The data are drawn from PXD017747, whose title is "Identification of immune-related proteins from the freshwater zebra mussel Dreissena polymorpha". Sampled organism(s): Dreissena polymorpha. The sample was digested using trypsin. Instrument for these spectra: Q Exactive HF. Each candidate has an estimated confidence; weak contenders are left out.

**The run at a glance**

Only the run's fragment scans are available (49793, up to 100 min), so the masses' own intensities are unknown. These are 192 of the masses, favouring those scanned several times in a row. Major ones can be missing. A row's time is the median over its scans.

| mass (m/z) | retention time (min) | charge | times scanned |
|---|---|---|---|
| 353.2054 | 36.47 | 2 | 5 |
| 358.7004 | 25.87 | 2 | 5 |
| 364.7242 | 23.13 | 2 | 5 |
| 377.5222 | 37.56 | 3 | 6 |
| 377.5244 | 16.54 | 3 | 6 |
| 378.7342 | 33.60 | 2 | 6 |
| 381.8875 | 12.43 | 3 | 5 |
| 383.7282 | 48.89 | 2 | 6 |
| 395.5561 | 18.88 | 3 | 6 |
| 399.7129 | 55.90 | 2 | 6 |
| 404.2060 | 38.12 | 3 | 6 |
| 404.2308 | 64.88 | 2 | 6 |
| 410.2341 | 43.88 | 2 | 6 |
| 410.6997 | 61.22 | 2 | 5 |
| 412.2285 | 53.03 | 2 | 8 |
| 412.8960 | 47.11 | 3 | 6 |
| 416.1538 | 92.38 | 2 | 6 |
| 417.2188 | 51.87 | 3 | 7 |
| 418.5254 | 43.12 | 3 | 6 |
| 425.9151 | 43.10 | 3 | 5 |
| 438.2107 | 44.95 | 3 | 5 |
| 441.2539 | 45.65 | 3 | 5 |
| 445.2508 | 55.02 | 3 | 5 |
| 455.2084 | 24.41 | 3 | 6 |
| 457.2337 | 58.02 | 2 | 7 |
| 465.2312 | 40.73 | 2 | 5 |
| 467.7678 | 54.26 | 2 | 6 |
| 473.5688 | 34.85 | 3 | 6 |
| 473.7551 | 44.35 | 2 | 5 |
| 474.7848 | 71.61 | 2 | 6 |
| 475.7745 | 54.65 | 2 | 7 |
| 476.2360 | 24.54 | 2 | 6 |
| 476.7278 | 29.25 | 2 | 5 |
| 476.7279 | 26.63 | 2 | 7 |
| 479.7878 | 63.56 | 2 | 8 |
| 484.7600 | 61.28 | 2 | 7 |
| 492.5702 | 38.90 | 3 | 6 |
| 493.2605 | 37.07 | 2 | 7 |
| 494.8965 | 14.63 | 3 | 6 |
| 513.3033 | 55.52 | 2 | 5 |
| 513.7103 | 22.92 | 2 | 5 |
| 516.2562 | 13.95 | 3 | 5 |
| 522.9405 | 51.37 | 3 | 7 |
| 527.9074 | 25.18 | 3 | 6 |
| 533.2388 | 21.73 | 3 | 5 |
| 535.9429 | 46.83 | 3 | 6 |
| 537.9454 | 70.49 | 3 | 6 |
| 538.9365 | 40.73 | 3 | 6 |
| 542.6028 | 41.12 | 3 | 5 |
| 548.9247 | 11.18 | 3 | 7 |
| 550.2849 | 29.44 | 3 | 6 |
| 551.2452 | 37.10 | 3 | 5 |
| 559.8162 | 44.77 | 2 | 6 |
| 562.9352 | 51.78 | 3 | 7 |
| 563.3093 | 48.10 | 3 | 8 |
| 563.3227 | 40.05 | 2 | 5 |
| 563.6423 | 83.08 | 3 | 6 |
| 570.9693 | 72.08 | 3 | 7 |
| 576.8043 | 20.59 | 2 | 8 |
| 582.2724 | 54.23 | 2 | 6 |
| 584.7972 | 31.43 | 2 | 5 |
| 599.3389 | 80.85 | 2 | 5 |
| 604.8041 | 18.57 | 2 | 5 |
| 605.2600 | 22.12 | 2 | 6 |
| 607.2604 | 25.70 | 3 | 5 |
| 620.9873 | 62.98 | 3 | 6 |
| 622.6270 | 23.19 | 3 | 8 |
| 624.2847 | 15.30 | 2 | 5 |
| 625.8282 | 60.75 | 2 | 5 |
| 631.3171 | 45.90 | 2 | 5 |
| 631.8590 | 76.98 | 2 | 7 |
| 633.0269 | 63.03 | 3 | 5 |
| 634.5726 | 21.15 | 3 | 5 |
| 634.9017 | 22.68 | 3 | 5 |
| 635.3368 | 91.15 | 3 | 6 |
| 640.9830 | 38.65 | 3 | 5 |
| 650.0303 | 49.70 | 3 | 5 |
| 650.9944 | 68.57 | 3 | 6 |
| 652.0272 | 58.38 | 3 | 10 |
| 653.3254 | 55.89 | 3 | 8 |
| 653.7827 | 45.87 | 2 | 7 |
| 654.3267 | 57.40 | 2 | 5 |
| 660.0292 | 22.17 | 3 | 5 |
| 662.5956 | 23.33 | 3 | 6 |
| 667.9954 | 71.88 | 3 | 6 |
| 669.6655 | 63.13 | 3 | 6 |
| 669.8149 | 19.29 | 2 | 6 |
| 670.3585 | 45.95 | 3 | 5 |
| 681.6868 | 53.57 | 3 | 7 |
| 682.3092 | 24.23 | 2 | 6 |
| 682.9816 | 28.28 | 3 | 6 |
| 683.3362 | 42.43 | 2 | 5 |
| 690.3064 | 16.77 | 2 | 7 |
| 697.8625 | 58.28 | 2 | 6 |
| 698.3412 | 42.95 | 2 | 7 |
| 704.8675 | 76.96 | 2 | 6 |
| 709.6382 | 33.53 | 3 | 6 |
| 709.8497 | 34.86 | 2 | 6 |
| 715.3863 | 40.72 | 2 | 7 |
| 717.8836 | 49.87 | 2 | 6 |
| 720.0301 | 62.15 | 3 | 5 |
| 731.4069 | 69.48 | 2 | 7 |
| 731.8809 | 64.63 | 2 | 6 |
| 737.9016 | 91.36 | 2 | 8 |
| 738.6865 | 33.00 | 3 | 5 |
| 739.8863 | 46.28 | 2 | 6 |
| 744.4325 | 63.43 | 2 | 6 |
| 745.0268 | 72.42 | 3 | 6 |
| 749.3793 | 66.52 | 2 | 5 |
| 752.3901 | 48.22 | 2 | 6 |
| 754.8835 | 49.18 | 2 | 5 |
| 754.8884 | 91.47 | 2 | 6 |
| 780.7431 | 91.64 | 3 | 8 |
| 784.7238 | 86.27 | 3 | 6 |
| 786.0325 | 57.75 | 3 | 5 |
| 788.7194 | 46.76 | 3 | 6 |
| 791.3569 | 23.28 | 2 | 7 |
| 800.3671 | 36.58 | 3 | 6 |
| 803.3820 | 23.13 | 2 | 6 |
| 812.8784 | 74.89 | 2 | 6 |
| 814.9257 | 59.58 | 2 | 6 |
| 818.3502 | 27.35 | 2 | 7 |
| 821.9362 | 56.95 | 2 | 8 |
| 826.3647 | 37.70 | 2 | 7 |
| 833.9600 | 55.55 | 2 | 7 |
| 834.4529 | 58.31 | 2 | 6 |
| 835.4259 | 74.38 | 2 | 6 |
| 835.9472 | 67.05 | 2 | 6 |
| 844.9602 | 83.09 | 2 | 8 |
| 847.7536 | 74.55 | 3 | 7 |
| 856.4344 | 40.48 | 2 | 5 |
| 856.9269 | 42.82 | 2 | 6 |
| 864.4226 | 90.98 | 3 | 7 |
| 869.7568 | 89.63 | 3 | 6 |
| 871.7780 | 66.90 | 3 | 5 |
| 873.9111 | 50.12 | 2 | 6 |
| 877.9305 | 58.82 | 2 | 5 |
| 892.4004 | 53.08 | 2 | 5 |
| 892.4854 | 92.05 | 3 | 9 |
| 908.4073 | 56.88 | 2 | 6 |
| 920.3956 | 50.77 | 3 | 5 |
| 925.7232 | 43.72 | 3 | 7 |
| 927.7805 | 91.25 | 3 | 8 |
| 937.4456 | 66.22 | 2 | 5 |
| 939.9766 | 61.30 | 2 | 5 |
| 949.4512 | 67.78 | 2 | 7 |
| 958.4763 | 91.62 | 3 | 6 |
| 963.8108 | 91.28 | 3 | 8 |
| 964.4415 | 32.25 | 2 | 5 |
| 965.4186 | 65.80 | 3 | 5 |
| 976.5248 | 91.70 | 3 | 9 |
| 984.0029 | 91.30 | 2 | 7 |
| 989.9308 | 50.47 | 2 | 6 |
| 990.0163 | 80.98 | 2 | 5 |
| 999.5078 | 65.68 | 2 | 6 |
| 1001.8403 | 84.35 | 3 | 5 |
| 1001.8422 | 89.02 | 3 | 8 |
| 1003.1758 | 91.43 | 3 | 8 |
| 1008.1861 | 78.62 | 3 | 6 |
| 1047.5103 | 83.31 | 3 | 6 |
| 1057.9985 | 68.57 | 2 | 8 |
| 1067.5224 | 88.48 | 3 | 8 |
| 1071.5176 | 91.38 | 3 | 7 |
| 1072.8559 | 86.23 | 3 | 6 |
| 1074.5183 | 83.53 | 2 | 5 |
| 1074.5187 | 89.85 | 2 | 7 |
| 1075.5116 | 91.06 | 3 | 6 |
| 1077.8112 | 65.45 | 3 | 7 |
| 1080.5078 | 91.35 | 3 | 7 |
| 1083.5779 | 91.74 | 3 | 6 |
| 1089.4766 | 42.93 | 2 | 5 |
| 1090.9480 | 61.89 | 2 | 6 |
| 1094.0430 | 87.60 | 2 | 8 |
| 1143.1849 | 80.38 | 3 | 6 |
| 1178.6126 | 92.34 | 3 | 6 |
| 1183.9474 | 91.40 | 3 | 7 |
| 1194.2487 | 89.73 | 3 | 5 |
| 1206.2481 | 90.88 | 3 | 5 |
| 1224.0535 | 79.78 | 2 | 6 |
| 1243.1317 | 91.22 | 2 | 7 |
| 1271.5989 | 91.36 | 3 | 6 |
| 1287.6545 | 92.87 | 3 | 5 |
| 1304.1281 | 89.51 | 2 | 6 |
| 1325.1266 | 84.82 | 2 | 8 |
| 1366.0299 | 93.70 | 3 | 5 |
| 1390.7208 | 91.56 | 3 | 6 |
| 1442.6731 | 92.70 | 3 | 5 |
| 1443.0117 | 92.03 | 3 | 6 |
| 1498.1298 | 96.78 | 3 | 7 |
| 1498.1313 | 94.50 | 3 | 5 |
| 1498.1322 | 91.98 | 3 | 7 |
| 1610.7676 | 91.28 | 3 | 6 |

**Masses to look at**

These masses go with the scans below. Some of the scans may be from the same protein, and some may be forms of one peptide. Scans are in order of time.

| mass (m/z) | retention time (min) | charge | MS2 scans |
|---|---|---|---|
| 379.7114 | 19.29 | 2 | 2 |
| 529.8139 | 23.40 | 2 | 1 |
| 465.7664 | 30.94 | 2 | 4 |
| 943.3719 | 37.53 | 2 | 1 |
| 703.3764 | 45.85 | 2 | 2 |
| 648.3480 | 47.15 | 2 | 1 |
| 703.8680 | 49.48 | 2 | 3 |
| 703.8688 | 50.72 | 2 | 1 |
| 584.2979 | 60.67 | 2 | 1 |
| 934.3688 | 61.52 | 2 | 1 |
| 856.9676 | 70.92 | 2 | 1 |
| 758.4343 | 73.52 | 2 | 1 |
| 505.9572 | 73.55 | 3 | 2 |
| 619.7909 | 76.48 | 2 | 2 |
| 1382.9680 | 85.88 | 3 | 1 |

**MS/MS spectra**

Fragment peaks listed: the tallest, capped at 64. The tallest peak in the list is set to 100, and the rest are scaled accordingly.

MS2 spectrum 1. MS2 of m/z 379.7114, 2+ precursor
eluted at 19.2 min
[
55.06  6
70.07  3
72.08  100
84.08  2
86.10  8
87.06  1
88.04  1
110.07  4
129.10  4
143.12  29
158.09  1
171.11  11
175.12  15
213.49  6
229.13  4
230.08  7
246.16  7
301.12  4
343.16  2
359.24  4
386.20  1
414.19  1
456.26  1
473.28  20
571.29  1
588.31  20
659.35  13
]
First choice: VADNIAR
Estimated confidence: 99%
Protein: Apple domain-containing protein (DPMN_079642, A0A9D4BQ93)
Fragment annotation:
  72.08 imm(V)
  86.10 imm(L/I)
  87.06 imm(N)
  88.04 imm(D)
  143.12 a2
  158.09 y1-NH3
  171.11 b2
  175.12 y1
  229.13 y2-NH3
  230.08 DN internal
  246.16 y2
  301.12 ADN internal
  343.16 DNI internal
  359.24 y3
  414.19 ADNI internal
  456.26 y4-NH3
  473.28 y4
  588.31 y5
  659.35 y6

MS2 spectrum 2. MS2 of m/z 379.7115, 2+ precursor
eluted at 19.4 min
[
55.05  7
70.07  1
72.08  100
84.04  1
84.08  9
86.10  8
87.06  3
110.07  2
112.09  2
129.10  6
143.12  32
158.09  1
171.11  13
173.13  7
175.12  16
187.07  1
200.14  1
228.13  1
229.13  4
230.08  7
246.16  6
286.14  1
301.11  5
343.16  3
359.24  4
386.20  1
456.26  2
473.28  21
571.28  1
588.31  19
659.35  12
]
The same precursor as scan 1 and at about the same time. Recurring here: scan 1's b2, y1, y2, y3, y4, y5 and y6.
First choice: VADNIAR
Estimated confidence: 99%
Protein: Apple domain-containing protein (DPMN_079642, A0A9D4BQ93)
Fragment annotation:
  72.08 imm(V)
  86.10 imm(L/I)
  87.06 imm(N)
  112.09 imm(R-NH3)
  143.12 a2
  158.09 y1-NH3
  171.11 b2
  175.12 y1
  187.07 AD internal
  200.14 NI-CO internal
  228.13 NI internal
  229.13 y2-NH3
  230.08 DN internal
  246.16 y2
  286.14 b3
  301.11 ADN internal
  343.16 DNI internal
  359.24 y3
  456.26 y4-NH3
  473.28 y4
  571.28 y5-NH3
  588.31 y5
  659.35 y6

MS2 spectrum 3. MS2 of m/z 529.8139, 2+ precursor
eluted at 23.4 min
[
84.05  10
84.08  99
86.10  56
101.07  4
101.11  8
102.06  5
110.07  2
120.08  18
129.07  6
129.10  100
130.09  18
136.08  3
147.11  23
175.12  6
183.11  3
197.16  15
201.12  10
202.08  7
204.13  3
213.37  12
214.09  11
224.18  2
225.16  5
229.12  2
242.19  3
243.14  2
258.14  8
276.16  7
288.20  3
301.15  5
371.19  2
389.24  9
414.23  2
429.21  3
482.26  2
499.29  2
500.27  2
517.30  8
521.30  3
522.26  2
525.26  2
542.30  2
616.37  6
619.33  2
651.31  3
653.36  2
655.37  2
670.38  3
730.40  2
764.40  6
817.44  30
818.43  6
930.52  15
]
First choice: KLSNVQLEK
Estimated confidence: 99%
Protein: Apple domain-containing protein (DPMN_079642, A0A9D4BQ93)
Fragment annotation:
  84.05 imm(E-H2O)
  84.08 imm(K-NH3)
  86.10 imm(L/I)
  101.07 imm(Q)
  101.11 a1
  102.06 imm(E)
  129.10 y1-H2O
  130.09 y1-NH3
  147.11 y1
  224.18 b2-H2O
  225.16 b2-NH3
  242.19 b2
  258.14 y2-H2O
  276.16 y2
  301.15 SNV internal
  389.24 y3
  414.23 LSNV internal
  429.21 SNVQ internal
  499.29 y4-H2O
  500.27 y4-NH3
  517.30 y4
  521.30 prec-NH3++
  616.37 y5
  653.36 b6-NH3
  670.38 b6
  730.40 y6
  817.44 y7
  930.52 y8

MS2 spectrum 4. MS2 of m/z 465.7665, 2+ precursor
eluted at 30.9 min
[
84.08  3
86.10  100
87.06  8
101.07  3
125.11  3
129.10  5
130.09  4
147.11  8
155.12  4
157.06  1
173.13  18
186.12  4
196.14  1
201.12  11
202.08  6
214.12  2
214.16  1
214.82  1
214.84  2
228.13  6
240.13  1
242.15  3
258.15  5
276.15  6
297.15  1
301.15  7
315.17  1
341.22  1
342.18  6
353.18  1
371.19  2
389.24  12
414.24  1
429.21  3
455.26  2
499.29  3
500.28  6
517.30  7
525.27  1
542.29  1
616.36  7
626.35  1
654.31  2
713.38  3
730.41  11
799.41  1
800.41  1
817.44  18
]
Compared with scan 3, this peptide measures about 128.09 Da lighter. The peaks in common include that scan's y1, y2, y3, y4, y5, y6 and y7. Shifted by that mass: that scan's b6 to 542.29 (b5 here).
First choice: LSNVQLEK
Estimated confidence: 99%
Protein: Apple domain-containing protein (DPMN_079642, A0A9D4BQ93)
Fragment annotation:
  84.08 imm(K-NH3)
  86.10 imm(L/I)
  87.06 imm(N)
  101.07 imm(Q)
  129.10 y1-H2O
  130.09 y1-NH3
  147.11 y1
  173.13 a2
  186.12 NV-CO internal
  201.12 b2
  202.08 SN internal
  214.12 NV internal
  214.16 QL-CO internal
  228.13 VQ internal
  242.15 QL internal
  258.15 y2-H2O
  276.15 y2
  297.15 b3-H2O
  301.15 SNV internal
  315.17 b3
  341.22 VQL internal
  342.18 NVQ internal
  353.18 QLE-H2O internal
  371.19 QLE internal
  389.24 y3
  414.24 b4
  429.21 SNVQ internal
  455.26 NVQL internal
  499.29 y4-H2O
  500.28 y4-NH3
  517.30 y4
  525.27 b5-NH3
  542.29 b5
  616.36 y5
  713.38 y6-NH3
  730.41 y6
  800.41 y7-NH3
  817.44 y7

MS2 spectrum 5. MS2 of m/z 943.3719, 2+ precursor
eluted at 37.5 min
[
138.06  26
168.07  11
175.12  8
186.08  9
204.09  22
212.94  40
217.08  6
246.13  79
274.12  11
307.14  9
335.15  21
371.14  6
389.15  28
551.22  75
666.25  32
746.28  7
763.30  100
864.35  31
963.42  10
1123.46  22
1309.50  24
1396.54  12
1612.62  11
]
First choice: C[+57.0215]IDTSGEC[+57.0215]VTPN[+0.9840]SEC[+57.0215]R
Estimated confidence: 99%
Protein: Apple domain-containing protein (DPMN_079642, A0A9D4BQ93)
Fragment annotation:
  175.12 y1
  217.08 DT internal
  246.13 a2
  274.12 b2
  335.15 y2
  371.14 b3-H2O
  389.15 b3
  551.22 y4
  666.25 y5
  746.28 y6-NH3
  763.30 b7
  864.35 y7
  963.42 y8
  1309.50 y11
  1396.54 y12
  1612.62 y14

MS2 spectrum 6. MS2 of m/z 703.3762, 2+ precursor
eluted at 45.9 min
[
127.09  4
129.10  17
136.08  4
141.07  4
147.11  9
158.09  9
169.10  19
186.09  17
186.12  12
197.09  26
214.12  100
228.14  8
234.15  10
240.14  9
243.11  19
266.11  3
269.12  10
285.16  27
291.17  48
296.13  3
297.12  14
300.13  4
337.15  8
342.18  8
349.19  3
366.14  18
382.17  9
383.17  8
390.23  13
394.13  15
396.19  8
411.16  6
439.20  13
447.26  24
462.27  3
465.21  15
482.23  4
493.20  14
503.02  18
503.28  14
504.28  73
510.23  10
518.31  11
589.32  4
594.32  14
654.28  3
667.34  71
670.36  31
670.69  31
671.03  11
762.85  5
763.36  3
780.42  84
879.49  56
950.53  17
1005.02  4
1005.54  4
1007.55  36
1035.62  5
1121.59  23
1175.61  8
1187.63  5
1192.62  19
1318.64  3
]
First choice: VNANGAVLYGGVGSK
Estimated confidence: 99%
Protein: Apple domain-containing protein (DPMN_079642, A0A9D4BQ93)
Fragment annotation:
  129.10 y1-H2O
  136.08 imm(Y)
  147.11 y1
  158.09 NA-CO internal
  186.09 NA internal
  186.12 a2
  197.09 b2-NH3
  214.12 b2
  228.14 GAV internal
  234.15 y2
  243.11 ANG internal
  285.16 b3
  291.17 y3
  300.13 NAN internal
  342.18 NGAV internal
  382.17 b4-NH3
  390.23 y4
  447.26 y5
  504.28 y6
  510.23 b6-NH3
  667.34 y7
  780.42 y8
  879.49 y9
  950.53 y10
  1007.55 y11
  1121.59 y12
  1175.61 y13-NH3
  1192.62 y13

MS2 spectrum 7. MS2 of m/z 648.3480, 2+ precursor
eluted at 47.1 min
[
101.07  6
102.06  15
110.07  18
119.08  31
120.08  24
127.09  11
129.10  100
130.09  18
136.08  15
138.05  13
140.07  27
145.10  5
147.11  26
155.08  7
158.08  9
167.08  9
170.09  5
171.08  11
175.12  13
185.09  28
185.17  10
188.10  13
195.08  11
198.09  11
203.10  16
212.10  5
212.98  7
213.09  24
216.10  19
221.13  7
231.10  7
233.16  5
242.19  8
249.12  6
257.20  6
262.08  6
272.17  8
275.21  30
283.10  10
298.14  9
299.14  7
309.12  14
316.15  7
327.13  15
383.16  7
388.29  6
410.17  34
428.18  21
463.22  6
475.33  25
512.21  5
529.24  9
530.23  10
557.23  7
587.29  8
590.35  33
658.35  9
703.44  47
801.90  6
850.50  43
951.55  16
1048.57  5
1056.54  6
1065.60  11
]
First choice: ETNTFIDSLKK
Estimated confidence: 99%
Protein: Apple domain-containing protein (DPMN_079642, A0A9D4BQ93)
Fragment annotation:
  102.06 a1
  120.08 imm(F)
  129.10 y1-H2O
  130.09 y1-NH3
  147.11 y1
  203.10 a2
  213.09 b2-H2O
  231.10 b2
  257.20 y2-H2O
  275.21 y2
  298.14 IDS-H2O internal
  316.15 IDS internal
  327.13 b3-H2O
  388.29 y3
  428.18 b4-H2O
  463.22 FIDS internal
  475.33 y4
  590.35 y5
  703.44 y6
  850.50 y7
  951.55 y8
  1048.57 y9-NH3
  1065.60 y9

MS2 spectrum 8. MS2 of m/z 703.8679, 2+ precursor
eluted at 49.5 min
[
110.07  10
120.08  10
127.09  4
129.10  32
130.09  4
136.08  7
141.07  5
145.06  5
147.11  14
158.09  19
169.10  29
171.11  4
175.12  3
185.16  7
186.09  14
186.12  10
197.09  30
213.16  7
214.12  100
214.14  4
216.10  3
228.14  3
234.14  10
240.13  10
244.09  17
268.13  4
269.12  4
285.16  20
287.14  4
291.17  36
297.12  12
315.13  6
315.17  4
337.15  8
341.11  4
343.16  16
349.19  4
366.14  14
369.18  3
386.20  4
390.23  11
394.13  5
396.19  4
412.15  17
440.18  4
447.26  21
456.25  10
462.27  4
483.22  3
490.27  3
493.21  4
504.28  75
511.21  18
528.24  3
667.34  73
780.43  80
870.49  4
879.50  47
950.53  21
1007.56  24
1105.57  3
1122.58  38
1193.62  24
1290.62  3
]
Compared with scan 6, the neutral mass is about 0.98 Da heavier. Recurring here: scan 6's y4, y5, y6, y7, y8, y9, y10 and y11. Shifted by that mass: scan 6's y12 to 1122.58, y13 to 1193.62.
First choice: VNAN[+0.9840]GAVLYGGVGSK
Estimated confidence: 99%
Protein: Apple domain-containing protein (DPMN_079642, A0A9D4BQ93)
Fragment annotation:
  129.10 y1-H2O
  130.09 y1-NH3
  136.08 imm(Y)
  145.06 GS internal
  147.11 y1
  158.09 NA-CO internal
  171.11 AV internal
  185.16 VL-CO internal
  186.09 NA internal
  186.12 a2
  197.09 b2-NH3
  213.16 VL internal
  214.12 b2
  228.14 GAV internal
  234.14 y2
  244.09 AN[+0.9840]G internal
  268.13 b3-NH3
  285.16 b3
  291.17 y3
  315.13 AN[+0.9840]GA internal
  343.16 N[+0.9840]GAV internal
  390.23 y4
  440.18 b5-NH3
  447.26 y5
  504.28 y6
  511.21 b6-NH3
  528.24 b6
  667.34 y7
  780.43 y8
  879.50 y9
  950.53 y10
  1007.56 y11
  1122.58 y12
  1193.62 y13

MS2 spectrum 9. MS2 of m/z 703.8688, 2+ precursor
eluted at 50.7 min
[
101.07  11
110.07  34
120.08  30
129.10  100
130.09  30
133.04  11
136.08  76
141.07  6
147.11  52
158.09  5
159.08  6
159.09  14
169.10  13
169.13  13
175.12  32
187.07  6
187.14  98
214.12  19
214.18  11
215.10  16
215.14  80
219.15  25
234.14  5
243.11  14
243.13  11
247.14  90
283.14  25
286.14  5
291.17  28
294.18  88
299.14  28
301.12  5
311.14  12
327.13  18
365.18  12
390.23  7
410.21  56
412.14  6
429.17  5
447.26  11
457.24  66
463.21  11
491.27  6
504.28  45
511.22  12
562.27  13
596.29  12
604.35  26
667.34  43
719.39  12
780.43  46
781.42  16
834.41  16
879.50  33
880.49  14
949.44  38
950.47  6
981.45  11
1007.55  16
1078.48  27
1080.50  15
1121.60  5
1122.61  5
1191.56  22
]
The same precursor as scan 8. A modification may sit on another residue here, which would move the fragments between the two sites. Recurring here: scan 8's y3, y4, y5, y6, y7, y8, y9 and y11.
First choice: VN[+0.9840]ANGAVLYGGVGSK
Estimated confidence: 98%
Protein: Apple domain-containing protein (DPMN_079642, A0A9D4BQ93)
Fragment annotation:
  129.10 y1-H2O
  130.09 y1-NH3
  136.08 imm(Y)
  147.11 y1
  214.12 GGV internal
  215.10 b2
  234.14 y2
  243.11 ANG internal
  286.14 b3
  291.17 y3
  301.12 N[+0.9840]AN internal
  390.23 y4
  447.26 y5
  504.28 y6
  511.22 b6-NH3
  667.34 y7
  780.43 y8
  879.50 y9
  1007.55 y11
  1121.60 y12
  1122.61 y12 M+1

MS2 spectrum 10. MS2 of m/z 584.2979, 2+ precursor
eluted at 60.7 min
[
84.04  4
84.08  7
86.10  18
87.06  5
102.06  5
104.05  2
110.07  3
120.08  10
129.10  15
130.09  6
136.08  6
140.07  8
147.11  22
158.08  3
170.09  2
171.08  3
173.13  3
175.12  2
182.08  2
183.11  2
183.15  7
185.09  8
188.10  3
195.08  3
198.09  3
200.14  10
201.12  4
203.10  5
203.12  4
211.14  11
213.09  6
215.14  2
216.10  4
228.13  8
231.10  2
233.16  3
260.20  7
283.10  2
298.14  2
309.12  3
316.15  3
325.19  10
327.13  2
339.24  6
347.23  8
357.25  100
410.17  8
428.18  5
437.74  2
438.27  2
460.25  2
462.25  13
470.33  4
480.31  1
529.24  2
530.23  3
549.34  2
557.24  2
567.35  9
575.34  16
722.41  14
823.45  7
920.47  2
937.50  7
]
Compared with scan 7, this peptide measures about 128.10 Da lighter. Shared peaks include scan 7's b2 and y1. Moved by the same mass: that scan's y3 to 260.20 (y2 here), y4 to 347.23 (y3 here), y5 to 462.25 (y4 here), y6 to 575.34 (y5 here), y7 to 722.41 (y6 here).
First choice: ETNTFIDSLK
Estimated confidence: 99%
Protein: Apple domain-containing protein (DPMN_079642, A0A9D4BQ93)
Fragment annotation:
  84.04 imm(E-H2O)
  84.08 imm(K-NH3)
  86.10 imm(L/I)
  87.06 imm(N)
  102.06 a1
  120.08 imm(F)
  129.10 y1-H2O
  130.09 y1-NH3
  147.11 y1
  203.10 a2
  213.09 b2-H2O
  231.10 b2
  260.20 y2
  298.14 IDS-H2O internal
  316.15 IDS internal
  327.13 b3-H2O
  347.23 y3
  428.18 b4-H2O
  460.25 y8-H2O++
  462.25 y4
  575.34 y5
  722.41 y6
  823.45 y7
  920.47 y8-NH3
  937.50 y8

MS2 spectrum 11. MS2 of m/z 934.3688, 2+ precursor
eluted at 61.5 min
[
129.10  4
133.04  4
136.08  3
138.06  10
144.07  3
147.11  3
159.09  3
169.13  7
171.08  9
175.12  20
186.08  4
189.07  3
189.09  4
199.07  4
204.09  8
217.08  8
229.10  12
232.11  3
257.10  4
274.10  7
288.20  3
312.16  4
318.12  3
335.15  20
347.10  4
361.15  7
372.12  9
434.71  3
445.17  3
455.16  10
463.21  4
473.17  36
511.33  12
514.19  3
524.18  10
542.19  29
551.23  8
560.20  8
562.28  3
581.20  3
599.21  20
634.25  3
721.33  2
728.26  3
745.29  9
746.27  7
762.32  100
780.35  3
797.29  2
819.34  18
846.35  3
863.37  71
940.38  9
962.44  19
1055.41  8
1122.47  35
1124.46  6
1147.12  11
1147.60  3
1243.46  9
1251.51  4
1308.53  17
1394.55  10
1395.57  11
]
Compared with scan 5, this peptide measures about 18.01 Da lighter. Shared peaks include that scan's y1, y2 and y4.
First choice: C[+39.9949]IDTSGEC[+57.0215]VTPNSEC[+57.0215]R
Estimated confidence: 75%
Runners-up: something else (25%)
Protein: Apple domain-containing protein (DPMN_079642, A0A9D4BQ93), if the peptide is right
Fragment annotation:
  133.04 imm(C(cam))
  171.08 TS-H2O internal
  175.12 y1
  189.09 TS internal
  199.07 DT-H2O internal
  217.08 DT internal
  229.10 a2
  257.10 b2
  274.10 SGE internal
  318.12 y2-NH3
  335.15 y2
  347.10 GEC[+57.0215] internal
  361.15 C[+57.0215]VT internal
  372.12 b3
  445.17 a4
  455.16 b4-H2O
  473.17 b4
  542.19 b5-H2O
  551.23 y4
  560.20 b5
  599.21 b6-H2O
  728.26 b7-H2O
  745.29 y6-NH3
  746.27 b7
  762.32 y6
  863.37 y7
  962.44 y8
  1122.47 y9
  1251.51 y10
  1308.53 y11
  1395.57 y12

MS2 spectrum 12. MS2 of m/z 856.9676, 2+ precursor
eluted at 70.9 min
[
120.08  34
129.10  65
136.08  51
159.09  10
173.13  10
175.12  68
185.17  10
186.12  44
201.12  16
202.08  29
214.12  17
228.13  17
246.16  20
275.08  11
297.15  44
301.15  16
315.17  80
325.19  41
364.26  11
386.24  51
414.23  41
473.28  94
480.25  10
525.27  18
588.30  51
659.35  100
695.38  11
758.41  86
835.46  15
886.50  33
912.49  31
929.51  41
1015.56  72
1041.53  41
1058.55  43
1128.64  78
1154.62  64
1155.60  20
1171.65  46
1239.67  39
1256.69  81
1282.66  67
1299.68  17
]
Against scan 4, this peptide measures about 782.40 Da heavier. Shared peaks include that scan's b2, b3 and b4. Moved by the same mass: scan 4's y1 to 929.51 (y8 here), y2 to 1058.55 (y9 here).
First choice: LSNVQLEK[+43.0058]VADNIAR
Estimated confidence: 90%
Protein: Apple domain-containing protein (DPMN_079642, A0A9D4BQ93)
Fragment annotation:
  173.13 a2
  175.12 y1
  186.12 NV-CO internal
  201.12 b2
  202.08 SN internal
  214.12 NV internal
  228.13 VQ internal
  246.16 y2
  297.15 b3-H2O
  301.15 EK[+43.0058] internal
  315.17 b3
  386.24 a4
  414.23 b4
  473.28 y4
  525.27 b5-NH3
  588.30 y5
  659.35 y6
  758.41 y7
  912.49 y8-NH3
  929.51 y8
  1041.53 y9-NH3
  1058.55 y9
  1154.62 y10-NH3

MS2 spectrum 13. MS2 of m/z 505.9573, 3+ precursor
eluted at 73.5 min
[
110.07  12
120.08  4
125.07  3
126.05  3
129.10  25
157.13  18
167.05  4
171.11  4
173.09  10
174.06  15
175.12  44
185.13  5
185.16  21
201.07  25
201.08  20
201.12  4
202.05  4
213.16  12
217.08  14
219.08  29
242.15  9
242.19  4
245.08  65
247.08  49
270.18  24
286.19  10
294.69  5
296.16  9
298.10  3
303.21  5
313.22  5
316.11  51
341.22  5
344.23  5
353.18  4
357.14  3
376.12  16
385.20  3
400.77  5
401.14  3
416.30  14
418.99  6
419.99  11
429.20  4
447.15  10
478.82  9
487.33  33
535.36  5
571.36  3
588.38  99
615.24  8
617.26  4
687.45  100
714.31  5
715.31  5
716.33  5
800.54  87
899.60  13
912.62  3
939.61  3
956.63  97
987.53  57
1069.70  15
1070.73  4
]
First choice: MDEAIGVIVTAIKR
Estimated confidence: 99%
Protein: Apple domain-containing protein (DPMN_079642, A0A9D4BQ93)
Fragment annotation:
  157.13 AI-CO internal
  171.11 IG internal
  173.09 TA internal
  175.12 y1
  185.13 AI internal
  185.16 VI-CO internal
  201.12 VT internal
  213.16 VI internal
  217.08 DE-CO internal
  219.08 a2
  242.15 AIG internal
  242.19 IK internal
  245.08 DE internal
  247.08 b2
  270.18 IGV internal
  286.19 y2-NH3
  294.69 y5++
  298.10 DEA-H2O internal
  303.21 y2
  313.22 AIK internal
  316.11 DEA internal
  341.22 AIGV internal
  344.23 y6++
  376.12 b3
  400.77 y7++
  416.30 y3
  447.15 b4
  478.82 y9++
  487.33 y4
  535.36 y10++
  571.36 y5-NH3
  588.38 y5
  617.26 b6
  687.45 y6
  716.33 b7
  800.54 y7
  899.60 y8
  939.61 y9-NH3
  956.63 y9
  1069.70 y10

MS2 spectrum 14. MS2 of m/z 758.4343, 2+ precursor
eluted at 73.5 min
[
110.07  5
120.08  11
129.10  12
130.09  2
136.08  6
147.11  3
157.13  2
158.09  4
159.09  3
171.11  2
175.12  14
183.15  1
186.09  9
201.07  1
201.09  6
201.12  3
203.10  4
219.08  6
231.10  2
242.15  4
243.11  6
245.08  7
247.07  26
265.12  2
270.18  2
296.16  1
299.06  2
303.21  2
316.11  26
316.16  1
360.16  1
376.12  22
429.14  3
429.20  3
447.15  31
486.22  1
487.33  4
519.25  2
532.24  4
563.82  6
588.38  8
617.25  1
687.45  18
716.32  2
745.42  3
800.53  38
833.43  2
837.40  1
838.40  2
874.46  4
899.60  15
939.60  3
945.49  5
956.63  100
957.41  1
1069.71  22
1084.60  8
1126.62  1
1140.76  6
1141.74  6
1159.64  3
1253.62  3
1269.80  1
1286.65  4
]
The same neutral mass as scan 13, in a different charge state and at about the same time. Recurring here: scan 13's y2, y4, y5, y6, y7, y8, y9 and y10.
First choice: MDEAIGVIVTAIKR
Estimated confidence: 99%
Protein: Apple domain-containing protein (DPMN_079642, A0A9D4BQ93)
Fragment annotation:
  158.09 y1-NH3
  171.11 IG internal
  175.12 y1
  201.09 EA internal
  201.12 VT internal
  219.08 a2
  242.15 AIG internal
  245.08 DE internal
  247.07 b2
  270.18 IGV internal
  303.21 y2
  316.11 DEA internal
  376.12 b3
  429.14 b4-H2O
  429.20 DEAI internal
  447.15 b4
  487.33 y4
  588.38 y5
  687.45 y6
  716.32 b7
  800.53 y7
  899.60 y8
  939.60 y9-NH3
  956.63 y9
  1069.71 y10
  1140.76 y11
  1269.80 y12

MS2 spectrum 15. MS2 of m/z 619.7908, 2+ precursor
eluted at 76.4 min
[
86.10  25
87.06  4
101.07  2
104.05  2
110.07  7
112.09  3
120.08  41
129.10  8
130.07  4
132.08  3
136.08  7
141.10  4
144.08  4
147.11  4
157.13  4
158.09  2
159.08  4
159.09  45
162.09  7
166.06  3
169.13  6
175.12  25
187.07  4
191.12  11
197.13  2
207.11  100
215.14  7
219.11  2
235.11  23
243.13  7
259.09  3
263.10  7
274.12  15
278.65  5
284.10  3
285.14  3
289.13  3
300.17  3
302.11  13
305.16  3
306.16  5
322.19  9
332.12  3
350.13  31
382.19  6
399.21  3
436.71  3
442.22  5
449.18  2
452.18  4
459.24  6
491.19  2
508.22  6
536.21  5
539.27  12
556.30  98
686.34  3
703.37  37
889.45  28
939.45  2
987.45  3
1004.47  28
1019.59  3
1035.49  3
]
First choice: SFDWFPHFR
Estimated confidence: 99%
Protein: Apple domain-containing protein (DPMN_079642, A0A9D4BQ93)
Fragment annotation:
  110.07 imm(H)
  112.09 imm(R-NH3)
  120.08 imm(F)
  158.09 y1-NH3
  159.09 imm(W)
  175.12 y1
  207.11 a2
  235.11 b2
  263.10 FD internal
  274.12 DW-CO internal
  278.65 y4++
  285.14 HF internal
  302.11 DW internal
  305.16 y2-NH3
  322.19 y2
  332.12 b3-H2O
  350.13 b3
  382.19 FPH internal
  436.71 y6-NH3++
  442.22 y3-NH3
  459.24 y3
  508.22 a4
  536.21 b4
  539.27 y4-NH3
  556.30 y4
  686.34 y5-NH3
  703.37 y5
  889.45 y6
  987.45 y7-NH3
  1004.47 y7

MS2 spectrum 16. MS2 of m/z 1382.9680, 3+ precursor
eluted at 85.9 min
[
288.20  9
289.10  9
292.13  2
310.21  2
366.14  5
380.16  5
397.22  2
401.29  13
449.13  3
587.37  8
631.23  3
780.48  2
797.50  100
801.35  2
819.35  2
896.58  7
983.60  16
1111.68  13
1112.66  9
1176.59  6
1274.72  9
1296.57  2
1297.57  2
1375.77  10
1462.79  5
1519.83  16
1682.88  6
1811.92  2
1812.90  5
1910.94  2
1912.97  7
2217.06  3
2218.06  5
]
First choice: C[+57.0215]QC[+57.0215]SLGLSYNLGTQSC[+57.0215]VGSC[+57.0215]TEYGSTYQSVPLWIIR with an M+2 precursor
Estimated confidence: 90%
Runners-up: C[+57.0215]QC[+57.0215]SLGLSYN[+0.9840]LGTQSC[+57.0215]VGSC[+57.0215]TEYGSTYQSVPLWIIR with an M+1 precursor (5%)
A deamidated peptide is hard to tell from a heavier isotope of the unmodified one.
Protein: Apple domain-containing protein (DPMN_079642, A0A9D4BQ93)
Fragment annotation under the best match:
  288.20 y2
  289.10 b2
  292.13 YQ internal
  310.21 VPL internal
  397.22 PLW internal
  401.29 y3
  449.13 b3
  587.37 y4
  631.23 b5-H2O
  780.48 y6-NH3
  797.50 y6
  801.35 b7-H2O
  819.35 b7
  896.58 y7
  983.60 y8
  1111.68 y9
  1274.72 y10
  1296.57 b11
  1297.57 b11 M+1
  1375.77 y11
  1462.79 y12
  1519.83 y13
  1682.88 y14
  1811.92 y15
  1912.97 y16
  2217.06 y19
  2218.06 y19 M+1

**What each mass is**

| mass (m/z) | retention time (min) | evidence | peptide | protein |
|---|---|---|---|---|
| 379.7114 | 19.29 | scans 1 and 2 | VADNIAR | Apple domain-containing protein (A0A9D4BQ93) |
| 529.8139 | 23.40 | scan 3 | KLSNVQLEK | Apple domain-containing protein (A0A9D4BQ93) |
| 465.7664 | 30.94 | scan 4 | LSNVQLEK | Apple domain-containing protein (A0A9D4BQ93) |
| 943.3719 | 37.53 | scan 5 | C[+57.0215]IDTSGEC[+57.0215]VTPN[+0.9840]SEC[+57.0215]R | Apple domain-containing protein (A0A9D4BQ93) |
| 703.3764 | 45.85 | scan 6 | VNANGAVLYGGVGSK | Apple domain-containing protein (A0A9D4BQ93) |
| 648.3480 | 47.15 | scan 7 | ETNTFIDSLKK | Apple domain-containing protein (A0A9D4BQ93) |
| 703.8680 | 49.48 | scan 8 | VNAN[+0.9840]GAVLYGGVGSK | Apple domain-containing protein (A0A9D4BQ93) |
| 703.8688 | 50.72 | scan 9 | VN[+0.9840]ANGAVLYGGVGSK | Apple domain-containing protein (A0A9D4BQ93) |
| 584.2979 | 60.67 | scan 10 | ETNTFIDSLK | Apple domain-containing protein (A0A9D4BQ93) |
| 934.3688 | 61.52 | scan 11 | C[+39.9949]IDTSGEC[+57.0215]VTPNSEC[+57.0215]R (uncertain) | Apple domain-containing protein (A0A9D4BQ93), if the peptide is right |
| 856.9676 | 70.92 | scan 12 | LSNVQLEK[+43.0058]VADNIAR | Apple domain-containing protein (A0A9D4BQ93) |
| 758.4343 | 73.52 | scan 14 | MDEAIGVIVTAIKR | Apple domain-containing protein (A0A9D4BQ93) |
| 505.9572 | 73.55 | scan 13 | MDEAIGVIVTAIKR | Apple domain-containing protein (A0A9D4BQ93) |
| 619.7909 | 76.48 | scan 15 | SFDWFPHFR | Apple domain-containing protein (A0A9D4BQ93) |
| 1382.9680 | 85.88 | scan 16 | C[+57.0215]QC[+57.0215]SLGLSYNLGTQSC[+57.0215]VGSC[+57.0215]TEYGSTYQSVPLWIIR with an M+2 precursor | Apple domain-containing protein (A0A9D4BQ93) |

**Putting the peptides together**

- Scans 1, 2, 3, 4, 5, 6, 7, 8, 9, 10, 12, 13, 14, 15 and 16: 11 peptides of Apple domain-containing protein (DPMN_079642, A0A9D4BQ93). These scans cover residues 77-90, 115-140, 149-179, 183-218 and 247-255 of its 286 residues. Scan 11 may belong here too.